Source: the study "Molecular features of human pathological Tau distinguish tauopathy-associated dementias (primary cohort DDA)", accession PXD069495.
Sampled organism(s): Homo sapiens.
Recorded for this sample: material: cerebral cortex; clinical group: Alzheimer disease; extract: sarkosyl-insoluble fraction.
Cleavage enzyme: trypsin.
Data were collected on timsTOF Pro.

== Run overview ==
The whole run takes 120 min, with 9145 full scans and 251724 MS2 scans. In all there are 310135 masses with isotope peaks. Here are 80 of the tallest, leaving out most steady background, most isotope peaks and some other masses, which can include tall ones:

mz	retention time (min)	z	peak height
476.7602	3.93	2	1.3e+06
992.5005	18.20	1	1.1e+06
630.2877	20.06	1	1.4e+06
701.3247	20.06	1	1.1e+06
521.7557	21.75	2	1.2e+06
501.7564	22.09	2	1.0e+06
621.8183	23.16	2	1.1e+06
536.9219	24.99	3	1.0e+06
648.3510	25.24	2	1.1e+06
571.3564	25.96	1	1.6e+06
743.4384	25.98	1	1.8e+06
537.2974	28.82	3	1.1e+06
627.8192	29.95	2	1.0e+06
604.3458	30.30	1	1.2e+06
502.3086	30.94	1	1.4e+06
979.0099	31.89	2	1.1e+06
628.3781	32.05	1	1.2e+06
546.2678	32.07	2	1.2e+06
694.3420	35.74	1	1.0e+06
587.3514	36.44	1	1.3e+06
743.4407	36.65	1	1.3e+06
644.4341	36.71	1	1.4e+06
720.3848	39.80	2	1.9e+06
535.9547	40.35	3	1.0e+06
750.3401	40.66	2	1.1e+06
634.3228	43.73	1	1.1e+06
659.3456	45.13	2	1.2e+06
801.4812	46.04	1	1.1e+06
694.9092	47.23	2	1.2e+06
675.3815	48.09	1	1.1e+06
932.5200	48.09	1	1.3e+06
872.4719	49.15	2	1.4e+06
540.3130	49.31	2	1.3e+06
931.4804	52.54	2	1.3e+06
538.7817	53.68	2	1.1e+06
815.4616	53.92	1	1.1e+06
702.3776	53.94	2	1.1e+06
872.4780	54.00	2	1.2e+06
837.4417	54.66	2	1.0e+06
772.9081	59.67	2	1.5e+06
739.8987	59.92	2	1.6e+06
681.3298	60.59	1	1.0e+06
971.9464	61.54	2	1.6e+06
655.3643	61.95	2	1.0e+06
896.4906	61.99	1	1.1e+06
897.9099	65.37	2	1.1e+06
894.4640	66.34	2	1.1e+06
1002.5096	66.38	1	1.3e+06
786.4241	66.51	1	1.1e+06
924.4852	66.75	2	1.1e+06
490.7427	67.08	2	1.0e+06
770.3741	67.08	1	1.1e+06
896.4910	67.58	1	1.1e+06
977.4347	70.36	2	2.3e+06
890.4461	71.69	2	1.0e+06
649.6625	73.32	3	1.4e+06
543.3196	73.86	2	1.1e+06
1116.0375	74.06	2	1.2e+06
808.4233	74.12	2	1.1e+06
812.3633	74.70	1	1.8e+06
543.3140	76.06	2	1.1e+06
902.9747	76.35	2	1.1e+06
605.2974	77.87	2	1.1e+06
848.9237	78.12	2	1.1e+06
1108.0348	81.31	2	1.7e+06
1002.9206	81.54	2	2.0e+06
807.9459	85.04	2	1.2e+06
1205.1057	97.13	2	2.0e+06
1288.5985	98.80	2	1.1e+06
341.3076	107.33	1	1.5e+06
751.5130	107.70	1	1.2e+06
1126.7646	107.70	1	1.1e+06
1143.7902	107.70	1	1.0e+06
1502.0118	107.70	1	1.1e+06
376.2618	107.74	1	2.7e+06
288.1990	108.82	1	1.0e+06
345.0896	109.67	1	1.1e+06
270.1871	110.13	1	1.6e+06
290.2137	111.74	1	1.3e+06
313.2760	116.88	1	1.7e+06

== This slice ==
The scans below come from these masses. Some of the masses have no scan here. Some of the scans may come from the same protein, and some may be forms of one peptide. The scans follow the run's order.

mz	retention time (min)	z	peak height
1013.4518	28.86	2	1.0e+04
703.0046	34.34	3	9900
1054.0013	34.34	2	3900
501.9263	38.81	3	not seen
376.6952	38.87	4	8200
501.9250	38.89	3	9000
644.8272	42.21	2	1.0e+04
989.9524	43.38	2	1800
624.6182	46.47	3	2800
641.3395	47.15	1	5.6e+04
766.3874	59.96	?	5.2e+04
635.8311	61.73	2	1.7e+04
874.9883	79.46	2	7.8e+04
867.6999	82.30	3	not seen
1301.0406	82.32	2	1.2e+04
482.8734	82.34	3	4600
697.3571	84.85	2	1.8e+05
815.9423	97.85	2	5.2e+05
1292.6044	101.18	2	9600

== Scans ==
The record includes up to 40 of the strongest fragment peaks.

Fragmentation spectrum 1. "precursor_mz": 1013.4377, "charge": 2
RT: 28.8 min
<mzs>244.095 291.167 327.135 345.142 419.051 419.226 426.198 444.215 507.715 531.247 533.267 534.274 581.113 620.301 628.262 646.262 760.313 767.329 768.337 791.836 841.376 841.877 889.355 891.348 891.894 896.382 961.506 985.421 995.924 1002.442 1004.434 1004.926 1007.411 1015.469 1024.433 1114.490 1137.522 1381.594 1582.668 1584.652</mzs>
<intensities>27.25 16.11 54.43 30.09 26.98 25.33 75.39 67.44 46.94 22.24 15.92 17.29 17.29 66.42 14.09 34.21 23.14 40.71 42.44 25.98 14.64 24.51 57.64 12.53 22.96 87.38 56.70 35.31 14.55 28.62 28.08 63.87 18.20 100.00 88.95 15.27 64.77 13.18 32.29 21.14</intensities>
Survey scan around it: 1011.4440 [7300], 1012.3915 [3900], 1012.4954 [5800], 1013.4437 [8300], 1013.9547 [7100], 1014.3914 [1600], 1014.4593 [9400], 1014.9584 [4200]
Fragment assignments: 291.167 (y3); 419.226 (y4); 533.267 (y5); 620.301 (y6); 767.329 (y7); 896.382 (y8); 1024.433 (y9); 1137.522 (y10); 1582.668 (y14); 791.836 (y14^2); 841.376 (y15^2); 891.894 (y16^2); 244.095 (b2); 345.142 (b3); 444.215 (b4); 531.247 (b5); 646.262 (b6); 760.313 (b7); 889.355 (b8); 1002.442 (b9); 1007.411 (y9-NH3); 327.135 (b3-H2O); 426.198 (b4-H2O); 628.262 (b6-H2O); 985.421 (b9-NH3); 1004.434 (precursor-H2O^2); 1004.926 (precursor-NH3^2); 841.877 (y15^2+i)
Likeliest peptide: DQTVSDNELQEM(+15.99)SNQGSK (confidence 0.99)
Protein: Clusterin (CLU, P10909)

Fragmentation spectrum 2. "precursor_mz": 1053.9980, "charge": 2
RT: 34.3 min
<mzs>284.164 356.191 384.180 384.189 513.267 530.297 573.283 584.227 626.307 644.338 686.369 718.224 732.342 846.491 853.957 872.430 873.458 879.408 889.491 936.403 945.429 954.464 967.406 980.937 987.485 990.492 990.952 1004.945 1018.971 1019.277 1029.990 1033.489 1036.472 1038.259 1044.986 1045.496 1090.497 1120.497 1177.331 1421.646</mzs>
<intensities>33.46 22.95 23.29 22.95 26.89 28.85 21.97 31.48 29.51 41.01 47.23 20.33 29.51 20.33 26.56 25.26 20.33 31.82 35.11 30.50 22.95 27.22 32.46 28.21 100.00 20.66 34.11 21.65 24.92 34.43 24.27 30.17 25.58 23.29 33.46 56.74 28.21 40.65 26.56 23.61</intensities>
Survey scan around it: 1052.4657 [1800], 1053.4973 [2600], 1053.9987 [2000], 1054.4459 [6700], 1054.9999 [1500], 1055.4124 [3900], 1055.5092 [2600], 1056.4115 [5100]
Fragment assignments: 530.297 (y5); 644.338 (y6); 1120.497 (y10); 1421.646 (y13); 573.283 (b4); 686.369 (b5); 987.485 (b8); 732.342 (b12^2); 945.429 (b16^2); 980.937 (b17^2); 513.267 (y5-NH3); 1044.986 (precursor-H2O^2); 1045.496 (precursor-NH3^2); 384.189 (internal-PSQA)
Likeliest peptide: C(+71.04)REILSVDC(+71.04)STNNPSQAK (confidence 0.90)
Protein: Clusterin (CLU, P10909)

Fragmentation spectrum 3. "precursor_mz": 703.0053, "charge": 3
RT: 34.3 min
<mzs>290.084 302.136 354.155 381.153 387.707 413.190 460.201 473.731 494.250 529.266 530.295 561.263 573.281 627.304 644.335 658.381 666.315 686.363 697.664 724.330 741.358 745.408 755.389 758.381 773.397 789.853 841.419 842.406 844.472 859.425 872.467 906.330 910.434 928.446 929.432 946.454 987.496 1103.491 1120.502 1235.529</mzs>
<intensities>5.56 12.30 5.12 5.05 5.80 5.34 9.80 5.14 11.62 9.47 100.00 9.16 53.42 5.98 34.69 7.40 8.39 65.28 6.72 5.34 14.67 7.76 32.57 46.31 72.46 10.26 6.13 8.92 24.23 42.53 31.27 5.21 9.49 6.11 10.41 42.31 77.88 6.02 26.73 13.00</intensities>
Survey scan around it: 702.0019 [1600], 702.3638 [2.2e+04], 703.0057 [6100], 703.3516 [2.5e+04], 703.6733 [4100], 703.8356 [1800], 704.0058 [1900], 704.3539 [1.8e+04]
Same neutral mass as scan 2, at another charge and at about the same time. Recurring here: that scan's b4, b5, b8, y5, y6 and y10.
Fragment assignments: 530.295 (y5); 644.335 (y6); 758.381 (y7); 859.425 (y8); 946.454 (y9); 473.731 (y9^2); 1120.502 (y10); 1235.529 (y11); 460.201 (b3); 573.281 (b4); 686.363 (b5); 773.397 (b6); 872.467 (b7); 987.496 (b8); 494.250 (b8^2); 627.304 (y6-NH3); 741.358 (y7-NH3); 841.419 (y8-H2O); 842.406 (y8-NH3); 928.446 (y9-H2O); 929.432 (y9-NH3); 1103.491 (y10-NH3); 755.389 (b6-H2O); 666.315 (b11-H2O^2); 844.472 (a7); 302.136 (internal-SVD)
Likeliest peptide: C(+71.04)REILSVDC(+71.04)STNNPSQAK (confidence 0.99)
Protein: Clusterin (CLU, P10909)

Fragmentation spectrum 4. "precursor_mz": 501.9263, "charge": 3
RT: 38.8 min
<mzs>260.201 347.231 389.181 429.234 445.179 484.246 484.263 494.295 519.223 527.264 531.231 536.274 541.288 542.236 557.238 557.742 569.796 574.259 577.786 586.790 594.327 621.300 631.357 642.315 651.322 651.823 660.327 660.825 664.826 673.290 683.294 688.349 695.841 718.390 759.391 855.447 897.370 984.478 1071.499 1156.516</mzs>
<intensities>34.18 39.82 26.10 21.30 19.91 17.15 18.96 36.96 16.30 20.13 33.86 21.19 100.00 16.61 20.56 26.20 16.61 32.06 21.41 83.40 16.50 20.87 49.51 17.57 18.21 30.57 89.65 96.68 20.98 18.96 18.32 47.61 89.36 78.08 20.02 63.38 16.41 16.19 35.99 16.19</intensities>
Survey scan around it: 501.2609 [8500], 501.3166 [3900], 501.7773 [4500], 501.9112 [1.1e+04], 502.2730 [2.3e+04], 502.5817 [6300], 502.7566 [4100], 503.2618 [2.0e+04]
Fragment assignments: 260.201 (y2); 347.231 (y3); 494.295 (y4); 631.357 (y5); 718.390 (y6); 855.447 (y7); 984.478 (y8); 536.274 (y9^2); 586.790 (y10^2); 660.327 (y11^2); 695.841 (y12^2); 527.264 (y9-H2O^2); 577.786 (y10-H2O^2); 651.322 (y11-H2O^2); 660.825 (y11^2+i)
Likeliest peptide: IAFTSEHSHFSLK (confidence 0.99)
Protein: Glutamate decarboxylase 2 (GAD2, Q05329)

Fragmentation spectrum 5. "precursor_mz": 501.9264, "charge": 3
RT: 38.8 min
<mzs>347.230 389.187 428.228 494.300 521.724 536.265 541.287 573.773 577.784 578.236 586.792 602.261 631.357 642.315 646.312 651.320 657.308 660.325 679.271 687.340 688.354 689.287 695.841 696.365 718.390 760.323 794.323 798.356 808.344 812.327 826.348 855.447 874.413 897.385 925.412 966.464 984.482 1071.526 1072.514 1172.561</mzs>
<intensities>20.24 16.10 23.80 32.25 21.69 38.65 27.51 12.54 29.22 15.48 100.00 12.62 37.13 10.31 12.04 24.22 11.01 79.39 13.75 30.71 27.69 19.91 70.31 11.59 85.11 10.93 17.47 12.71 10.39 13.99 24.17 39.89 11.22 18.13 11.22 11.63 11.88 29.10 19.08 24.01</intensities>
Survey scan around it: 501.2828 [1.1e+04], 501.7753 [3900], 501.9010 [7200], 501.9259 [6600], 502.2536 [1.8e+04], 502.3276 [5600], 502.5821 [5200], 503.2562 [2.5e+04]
Same precursor as scan 4 and at about the same time. The peaks in common include scan 4's y5, y6, y7, y8, y9^2, y10^2, y11^2 and y12^2.
Fragment assignments: 347.230 (y3); 494.300 (y4); 631.357 (y5); 718.390 (y6); 855.447 (y7); 428.228 (y7^2); 984.482 (y8); 1071.526 (y9); 536.265 (y9^2); 1172.561 (y10); 586.792 (y10^2); 660.325 (y11^2); 695.841 (y12^2); 577.784 (y10-H2O^2); 651.320 (y11-H2O^2)
Likeliest peptide: IAFTSEHSHFSLK (confidence 0.99)
Protein: Glutamate decarboxylase 2 (GAD2, Q05329)

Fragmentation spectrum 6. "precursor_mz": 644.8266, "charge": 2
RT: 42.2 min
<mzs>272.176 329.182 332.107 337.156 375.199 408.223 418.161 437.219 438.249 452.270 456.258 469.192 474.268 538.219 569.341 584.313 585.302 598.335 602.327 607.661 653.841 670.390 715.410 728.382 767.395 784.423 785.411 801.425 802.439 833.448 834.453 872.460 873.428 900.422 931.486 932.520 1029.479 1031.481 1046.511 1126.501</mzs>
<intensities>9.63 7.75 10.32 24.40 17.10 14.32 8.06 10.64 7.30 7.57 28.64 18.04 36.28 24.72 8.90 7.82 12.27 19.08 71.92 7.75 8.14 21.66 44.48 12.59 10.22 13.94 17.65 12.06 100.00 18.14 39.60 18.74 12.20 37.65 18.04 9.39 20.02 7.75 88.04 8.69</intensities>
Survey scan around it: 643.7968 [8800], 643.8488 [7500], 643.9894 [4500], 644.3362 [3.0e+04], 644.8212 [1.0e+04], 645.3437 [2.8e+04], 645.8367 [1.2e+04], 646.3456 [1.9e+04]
Fragment assignments: 375.199 (y3); 474.268 (y4); 602.327 (y5); 715.410 (y6); 802.439 (y7); 931.486 (y8); 1046.511 (y9); 456.258 (y4-H2O); 584.313 (y5-H2O); 585.302 (y5-NH3); 785.411 (y7-NH3); 1029.479 (y9-NH3); 469.192 (b4-H2O); 329.182 (internal-SLQ); 332.107 (internal-DES)
Likeliest peptide: ELDESLQVAER (confidence 0.99)
Protein: Clusterin (CLU, P10909)
Another precursor seems to contribute: EPQVYTLPPSR [z=2] - 569.341 (y5); 670.390 (y6); 833.448 (y7); 932.520 (y8)

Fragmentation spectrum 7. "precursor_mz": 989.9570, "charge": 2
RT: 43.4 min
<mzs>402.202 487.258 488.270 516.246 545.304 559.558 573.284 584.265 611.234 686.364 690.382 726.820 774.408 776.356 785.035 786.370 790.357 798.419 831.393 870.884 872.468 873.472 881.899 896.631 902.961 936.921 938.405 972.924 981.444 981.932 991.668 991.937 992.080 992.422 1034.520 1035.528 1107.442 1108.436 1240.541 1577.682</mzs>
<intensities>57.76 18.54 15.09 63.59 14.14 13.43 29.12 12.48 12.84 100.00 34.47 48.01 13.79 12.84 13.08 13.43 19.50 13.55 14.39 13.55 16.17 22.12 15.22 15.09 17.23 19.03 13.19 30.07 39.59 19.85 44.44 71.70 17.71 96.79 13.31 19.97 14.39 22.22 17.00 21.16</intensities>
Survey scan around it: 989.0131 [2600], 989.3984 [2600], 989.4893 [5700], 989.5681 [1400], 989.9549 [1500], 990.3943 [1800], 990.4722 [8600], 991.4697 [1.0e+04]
Relative to scan 2, the neutral mass is about 128.08 Da lighter. Recurring here: that scan's b4 and b5. Shifted by that mass: scan 2's y6 to 516.246 (y5 here), y10 to 992.422 (y9 here).
Fragment assignments: 402.202 (y4); 516.246 (y5); 992.422 (y9); 1107.442 (y10); 573.284 (b4); 686.364 (b5); 872.468 (b7); 1577.682 (b13); 936.921 (b16-NH3^2); 981.444 (precursor-NH3^2)
Likeliest peptide: C(+71.04)REILSVDC(+71.04)STNNPSQA (confidence 0.75)
Protein: Clusterin (CLU, P10909), if the peptide is right

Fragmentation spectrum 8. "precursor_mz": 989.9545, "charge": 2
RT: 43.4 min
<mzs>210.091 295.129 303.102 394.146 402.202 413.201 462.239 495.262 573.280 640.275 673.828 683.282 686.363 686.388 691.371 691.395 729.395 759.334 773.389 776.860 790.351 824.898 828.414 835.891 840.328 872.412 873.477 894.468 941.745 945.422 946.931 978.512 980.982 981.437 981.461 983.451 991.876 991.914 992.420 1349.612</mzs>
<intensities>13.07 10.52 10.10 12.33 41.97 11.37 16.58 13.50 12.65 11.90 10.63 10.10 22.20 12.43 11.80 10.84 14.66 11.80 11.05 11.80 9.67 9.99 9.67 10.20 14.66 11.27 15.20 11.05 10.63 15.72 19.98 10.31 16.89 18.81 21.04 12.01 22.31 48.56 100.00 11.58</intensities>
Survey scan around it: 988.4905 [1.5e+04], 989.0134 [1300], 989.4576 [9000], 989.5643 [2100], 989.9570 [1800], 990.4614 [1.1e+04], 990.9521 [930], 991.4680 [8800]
Against scan 2, this peptide measures about 128.09 Da lighter. The peaks in common include that scan's b4, b5 and b16^2.
Fragment assignments: 573.280 (b4); 686.363 (b5); 773.389 (b6); 1349.612 (b11); 945.422 (b16^2); 981.437 (precursor-NH3^2)
Likeliest peptide: C(+71.04)REILSVDC(+71.04)STNNPSQA (confidence 0.90)
Protein: Clusterin (CLU, P10909)

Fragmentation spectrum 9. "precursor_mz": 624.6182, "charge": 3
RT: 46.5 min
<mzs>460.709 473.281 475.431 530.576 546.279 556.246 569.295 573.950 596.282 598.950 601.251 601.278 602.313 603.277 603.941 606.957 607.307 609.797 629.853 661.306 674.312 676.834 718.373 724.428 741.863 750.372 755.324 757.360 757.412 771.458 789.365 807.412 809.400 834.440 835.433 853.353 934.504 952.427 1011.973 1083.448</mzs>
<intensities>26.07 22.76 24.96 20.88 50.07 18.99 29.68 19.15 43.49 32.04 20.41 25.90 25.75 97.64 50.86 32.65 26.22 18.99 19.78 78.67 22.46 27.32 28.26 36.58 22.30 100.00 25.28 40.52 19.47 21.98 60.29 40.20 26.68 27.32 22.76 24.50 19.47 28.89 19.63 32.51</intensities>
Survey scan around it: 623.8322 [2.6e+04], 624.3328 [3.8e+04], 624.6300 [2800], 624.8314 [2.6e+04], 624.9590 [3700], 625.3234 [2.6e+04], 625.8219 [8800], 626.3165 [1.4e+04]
Fragment assignments: 546.279 (y4); 661.306 (y5); 789.365 (y6); 460.709 (y7^2); 853.353 (b7); 952.427 (b8); 603.277 (precursor-CH4SO^3)
Likeliest peptide: (-17.03)-QQTHM(+15.99)LDVMQDHFSR (confidence 0.90)
Protein: Clusterin (CLU, P10909)

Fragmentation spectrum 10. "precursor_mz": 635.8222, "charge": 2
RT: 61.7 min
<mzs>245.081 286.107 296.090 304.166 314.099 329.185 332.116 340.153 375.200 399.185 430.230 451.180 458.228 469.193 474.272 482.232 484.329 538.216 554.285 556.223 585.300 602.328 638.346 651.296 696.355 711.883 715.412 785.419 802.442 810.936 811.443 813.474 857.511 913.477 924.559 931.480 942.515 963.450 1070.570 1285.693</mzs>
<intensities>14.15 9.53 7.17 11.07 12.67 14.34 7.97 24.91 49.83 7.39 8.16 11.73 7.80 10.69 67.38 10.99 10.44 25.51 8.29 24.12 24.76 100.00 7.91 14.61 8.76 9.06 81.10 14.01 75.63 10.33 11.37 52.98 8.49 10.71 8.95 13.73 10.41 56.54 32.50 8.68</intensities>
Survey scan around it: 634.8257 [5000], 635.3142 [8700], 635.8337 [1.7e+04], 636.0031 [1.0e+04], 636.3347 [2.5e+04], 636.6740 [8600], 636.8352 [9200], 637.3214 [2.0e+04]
Compared with scan 6, this peptide measures about 18.01 Da lighter. Recurring here: scan 6's y3, y4, y5, y6, y7 and y8.
Fragment assignments: 304.166 (y2); 375.200 (y3); 474.272 (y4); 602.328 (y5); 715.412 (y6); 802.442 (y7); 931.480 (y8); 340.153 (b3); 469.193 (b4); 556.223 (b5); 585.300 (y5-NH3); 785.419 (y7-NH3); 913.477 (y8-H2O); 451.180 (b4-H2O); 538.216 (b5-H2O); 651.296 (b6-H2O); 329.185 (internal-SLQ); 458.228 (internal-ESLQ)
Likeliest peptide: (-18.01)-ELDESLQVAER (confidence 0.75)
Protein: Clusterin (CLU, P10909), if the peptide is right

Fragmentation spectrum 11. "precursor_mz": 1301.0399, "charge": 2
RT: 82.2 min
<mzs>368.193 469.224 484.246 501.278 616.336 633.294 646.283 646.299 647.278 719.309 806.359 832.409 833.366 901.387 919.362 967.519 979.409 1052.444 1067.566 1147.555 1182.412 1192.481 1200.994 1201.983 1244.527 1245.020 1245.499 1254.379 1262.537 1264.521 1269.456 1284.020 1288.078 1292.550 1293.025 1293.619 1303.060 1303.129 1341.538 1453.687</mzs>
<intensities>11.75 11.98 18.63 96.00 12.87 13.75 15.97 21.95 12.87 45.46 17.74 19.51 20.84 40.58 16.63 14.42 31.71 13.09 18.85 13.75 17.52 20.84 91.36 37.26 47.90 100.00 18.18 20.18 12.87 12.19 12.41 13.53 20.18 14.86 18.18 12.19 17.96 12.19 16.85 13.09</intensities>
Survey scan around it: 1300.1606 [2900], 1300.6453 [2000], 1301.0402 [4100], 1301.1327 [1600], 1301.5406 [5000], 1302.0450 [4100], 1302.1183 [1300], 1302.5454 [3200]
Fragment assignments: 501.278 (y5); 1262.537 (y13); 1200.994 (y24^2); 1244.527 (y25^2); 646.283 (b7); 484.246 (y5-NH3); 1245.499 (y13-NH3); 1192.481 (y24-NH3^2); 901.387 (b9-H2O); 1292.550 (precursor-NH3^2); 1245.020 (y25^2+i)
Likeliest peptide: (+42.01)-ASPGSGFWSFGSEDGSGDSENPGTAR (confidence 0.60)
Protein: Glutamate decarboxylase 2 (GAD2, Q05329), if the peptide is right

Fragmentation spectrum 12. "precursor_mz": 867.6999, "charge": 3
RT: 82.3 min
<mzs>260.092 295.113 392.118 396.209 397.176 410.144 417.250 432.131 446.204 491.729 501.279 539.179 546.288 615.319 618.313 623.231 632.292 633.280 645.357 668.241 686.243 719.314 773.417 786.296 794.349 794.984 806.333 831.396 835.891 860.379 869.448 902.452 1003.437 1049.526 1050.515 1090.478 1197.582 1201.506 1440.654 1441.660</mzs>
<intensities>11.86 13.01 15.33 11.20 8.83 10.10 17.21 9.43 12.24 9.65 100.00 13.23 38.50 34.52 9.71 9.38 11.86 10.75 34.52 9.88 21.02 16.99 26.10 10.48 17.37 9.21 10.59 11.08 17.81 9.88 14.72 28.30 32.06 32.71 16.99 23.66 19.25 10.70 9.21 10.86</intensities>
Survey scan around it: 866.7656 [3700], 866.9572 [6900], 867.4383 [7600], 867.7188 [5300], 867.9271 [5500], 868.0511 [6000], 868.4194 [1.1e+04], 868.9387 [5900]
Fragment assignments: 501.279 (y5); 615.319 (y6); 831.396 (y8); 1003.437 (y10); 1090.478 (y11); 446.204 (internal-PGSGF)
Likeliest peptide: (+42.01)-ASPGSGFWSFGSEDGSGDSENPGTAR (confidence 0.60)
Protein: Glutamate decarboxylase 2 (GAD2, Q05329), if the peptide is right
Another precursor seems to contribute: FM(+15.99)DEFFEQVEEIR [z=2] - 295.113 (b2); 539.179 (b4); 546.288 (y4); 645.357 (y5); 773.417 (y6); 902.452 (y7); 1049.526 (y8)

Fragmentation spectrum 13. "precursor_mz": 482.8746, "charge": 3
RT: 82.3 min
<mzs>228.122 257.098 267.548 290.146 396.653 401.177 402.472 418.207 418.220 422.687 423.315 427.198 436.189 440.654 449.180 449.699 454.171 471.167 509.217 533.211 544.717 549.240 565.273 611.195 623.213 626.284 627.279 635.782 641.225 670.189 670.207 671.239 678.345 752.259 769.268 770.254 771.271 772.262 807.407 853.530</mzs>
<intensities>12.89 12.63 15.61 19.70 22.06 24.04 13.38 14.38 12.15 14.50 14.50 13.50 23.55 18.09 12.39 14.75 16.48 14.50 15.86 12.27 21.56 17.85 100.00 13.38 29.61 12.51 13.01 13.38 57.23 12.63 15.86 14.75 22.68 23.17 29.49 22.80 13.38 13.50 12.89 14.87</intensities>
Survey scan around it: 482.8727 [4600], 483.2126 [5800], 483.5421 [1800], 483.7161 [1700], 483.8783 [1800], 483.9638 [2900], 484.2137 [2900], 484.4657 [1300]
Fragment assignments: 290.146 (y2); 418.207 (y3); 565.273 (y4); 678.345 (y5); 807.407 (y6); 544.717 (y8^2); 769.268 (b7); 401.177 (y3-NH3)
Likeliest peptide: ASSIIDELFQDR and an iron(III) ion in place of three protons (+52.911 Da), position not fixed by the fragments (confidence 0.90)
Protein: Clusterin (CLU, P10909)

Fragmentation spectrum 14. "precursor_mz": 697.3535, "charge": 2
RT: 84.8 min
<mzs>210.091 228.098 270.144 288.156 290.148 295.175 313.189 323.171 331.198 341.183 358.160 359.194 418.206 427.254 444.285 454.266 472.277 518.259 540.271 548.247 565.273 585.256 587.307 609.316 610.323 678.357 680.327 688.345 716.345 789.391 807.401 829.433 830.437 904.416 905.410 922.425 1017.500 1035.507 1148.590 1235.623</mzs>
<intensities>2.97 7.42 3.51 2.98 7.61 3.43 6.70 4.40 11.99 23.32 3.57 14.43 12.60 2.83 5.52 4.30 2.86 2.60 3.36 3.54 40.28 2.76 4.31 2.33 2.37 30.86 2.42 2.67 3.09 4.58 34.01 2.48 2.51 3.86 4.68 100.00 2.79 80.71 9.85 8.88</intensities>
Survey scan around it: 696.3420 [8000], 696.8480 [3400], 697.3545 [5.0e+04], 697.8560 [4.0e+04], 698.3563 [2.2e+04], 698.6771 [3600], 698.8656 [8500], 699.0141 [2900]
Against scan 13, this peptide measures about 52.91 Da lighter. Shared peaks include scan 13's y2, y3, y4, y5 and y6. Shifted by that mass, divided by the ion's charge: that scan's b7 to 716.345, y8^2 to 518.259.
Fragment assignments: 290.148 (y2); 418.206 (y3); 565.273 (y4); 678.357 (y5); 807.401 (y6); 922.425 (y7); 1035.507 (y8); 518.259 (y8^2); 1148.590 (y9); 1235.623 (y10); 359.194 (b4); 472.277 (b5); 587.307 (b6); 716.345 (b7); 829.433 (b8); 548.247 (y4-NH3); 789.391 (y6-H2O); 904.416 (y7-H2O); 905.410 (y7-NH3); 1017.500 (y8-H2O); 609.316 (y10-H2O^2); 228.098 (b3-H2O); 341.183 (b4-H2O); 454.266 (b5-H2O); 331.198 (a4); 444.285 (a5); 688.345 (precursor-H2O^2); 270.144 (internal-SSI-H2O); 288.156 (internal-SSI); 358.160 (internal-IDE); 830.437 (b8+i)
Likeliest peptide: ASSIIDELFQDR (confidence 0.99)
Protein: Clusterin (CLU, P10909)

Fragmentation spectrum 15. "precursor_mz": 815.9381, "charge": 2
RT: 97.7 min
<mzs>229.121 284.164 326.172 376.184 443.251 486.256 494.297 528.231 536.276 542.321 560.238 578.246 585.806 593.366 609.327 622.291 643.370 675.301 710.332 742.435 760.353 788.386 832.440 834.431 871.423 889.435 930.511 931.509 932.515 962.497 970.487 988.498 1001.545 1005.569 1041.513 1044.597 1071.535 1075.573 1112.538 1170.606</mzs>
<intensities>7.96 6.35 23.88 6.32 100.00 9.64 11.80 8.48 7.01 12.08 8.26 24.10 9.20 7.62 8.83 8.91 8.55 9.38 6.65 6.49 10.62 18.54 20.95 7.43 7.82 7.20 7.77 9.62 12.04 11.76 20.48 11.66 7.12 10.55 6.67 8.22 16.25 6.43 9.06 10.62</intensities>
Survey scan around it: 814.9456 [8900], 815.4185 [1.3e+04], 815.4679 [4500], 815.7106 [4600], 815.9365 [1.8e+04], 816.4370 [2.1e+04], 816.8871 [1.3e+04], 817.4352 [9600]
Fragment assignments: 443.251 (y4); 542.321 (y5); 643.370 (y6); 742.435 (y7); 376.184 (b3); 578.246 (b5); 675.301 (b6); 788.386 (b7); 889.435 (b8); 988.498 (b9); 229.121 (y2-H2O); 560.238 (b5-H2O); 871.423 (b8-H2O); 970.487 (b9-H2O); 1071.535 (b10-H2O); 1170.606 (b11-H2O); 326.172 (internal-DPI)
Likeliest peptide: LFDSDPITVTVPVEV (confidence 0.99)
Protein: Clusterin (CLU, P10909)

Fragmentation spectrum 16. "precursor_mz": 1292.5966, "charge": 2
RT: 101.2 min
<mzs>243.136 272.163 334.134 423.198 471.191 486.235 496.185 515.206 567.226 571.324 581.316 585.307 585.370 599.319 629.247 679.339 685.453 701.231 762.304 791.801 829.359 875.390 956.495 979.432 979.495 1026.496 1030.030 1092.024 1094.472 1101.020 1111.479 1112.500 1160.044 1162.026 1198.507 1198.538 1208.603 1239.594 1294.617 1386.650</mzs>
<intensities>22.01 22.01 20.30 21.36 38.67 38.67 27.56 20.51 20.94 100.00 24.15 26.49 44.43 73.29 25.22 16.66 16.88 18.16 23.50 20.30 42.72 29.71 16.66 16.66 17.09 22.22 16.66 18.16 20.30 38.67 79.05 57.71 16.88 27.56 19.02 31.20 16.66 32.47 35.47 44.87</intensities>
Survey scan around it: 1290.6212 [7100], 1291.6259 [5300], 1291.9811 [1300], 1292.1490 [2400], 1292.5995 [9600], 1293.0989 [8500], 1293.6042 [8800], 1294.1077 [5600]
Fragment assignments: 515.206 (y4); 629.247 (y5); 829.359 (y7); 1111.479 (y11); 1198.538 (y12); 243.136 (b2); 599.319 (b5); 1239.594 (b13); 1386.650 (b14); 1094.472 (y11-NH3); 581.316 (b5-H2O); 571.324 (a5); 272.163 (internal-AIS); 496.185 (internal-SNMY)
Likeliest peptide: EIIGWPGGSGDGIFSPGGAISNMYAM (confidence 0.90)
Protein: Glutamate decarboxylase 2 (GAD2, Q05329)

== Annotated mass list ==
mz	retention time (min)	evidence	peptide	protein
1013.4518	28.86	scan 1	DQTVSDNELQEM(+15.99)SNQGSK	CLU
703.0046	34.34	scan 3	C(+71.04)REILSVDC(+71.04)STNNPSQAK	CLU
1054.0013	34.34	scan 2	C(+71.04)REILSVDC(+71.04)STNNPSQAK	CLU
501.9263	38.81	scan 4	IAFTSEHSHFSLK	GAD2
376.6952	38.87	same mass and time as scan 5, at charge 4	IAFTSEHSHFSLK	GAD2
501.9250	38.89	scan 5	IAFTSEHSHFSLK	GAD2
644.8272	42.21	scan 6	ELDESLQVAER	CLU
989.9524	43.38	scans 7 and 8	C(+71.04)REILSVDC(+71.04)STNNPSQA	CLU
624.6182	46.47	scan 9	(-17.03)-QQTHM(+15.99)LDVMQDHFSR	CLU
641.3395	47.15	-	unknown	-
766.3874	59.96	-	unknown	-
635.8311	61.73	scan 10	(-18.01)-ELDESLQVAER (uncertain)	CLU, if the peptide is right
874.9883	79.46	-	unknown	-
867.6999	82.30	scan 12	(+42.01)-ASPGSGFWSFGSEDGSGDSENPGTAR (uncertain)	GAD2, if the peptide is right
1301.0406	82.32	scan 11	(+42.01)-ASPGSGFWSFGSEDGSGDSENPGTAR (uncertain)	GAD2, if the peptide is right
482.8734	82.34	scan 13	ASSIIDELFQDR with an iron(III) ion in place of three protons (+52.911 Da); the site is not settled	CLU
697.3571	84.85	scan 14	ASSIIDELFQDR	CLU
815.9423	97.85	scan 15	LFDSDPITVTVPVEV	CLU
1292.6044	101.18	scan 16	EIIGWPGGSGDGIFSPGGAISNMYAM	GAD2

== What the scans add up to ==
- Scans 1, 2, 3, 6, 8, 9, 13, 14 and 15: 7 peptides of Clusterin (CLU, P10909). These scans cover residues 23-40, 168-194, 305-322, 326-336 and 409-423 of its 449 residues. Scans 7 and 10 may belong here too.
- Scans 4, 5 and 16: 2 peptides of Glutamate decarboxylase 2 (GAD2, Q05329). These scans cover residues 226-251 and 274-286 of its 585 residues. Scans 11 and 12 may belong here too.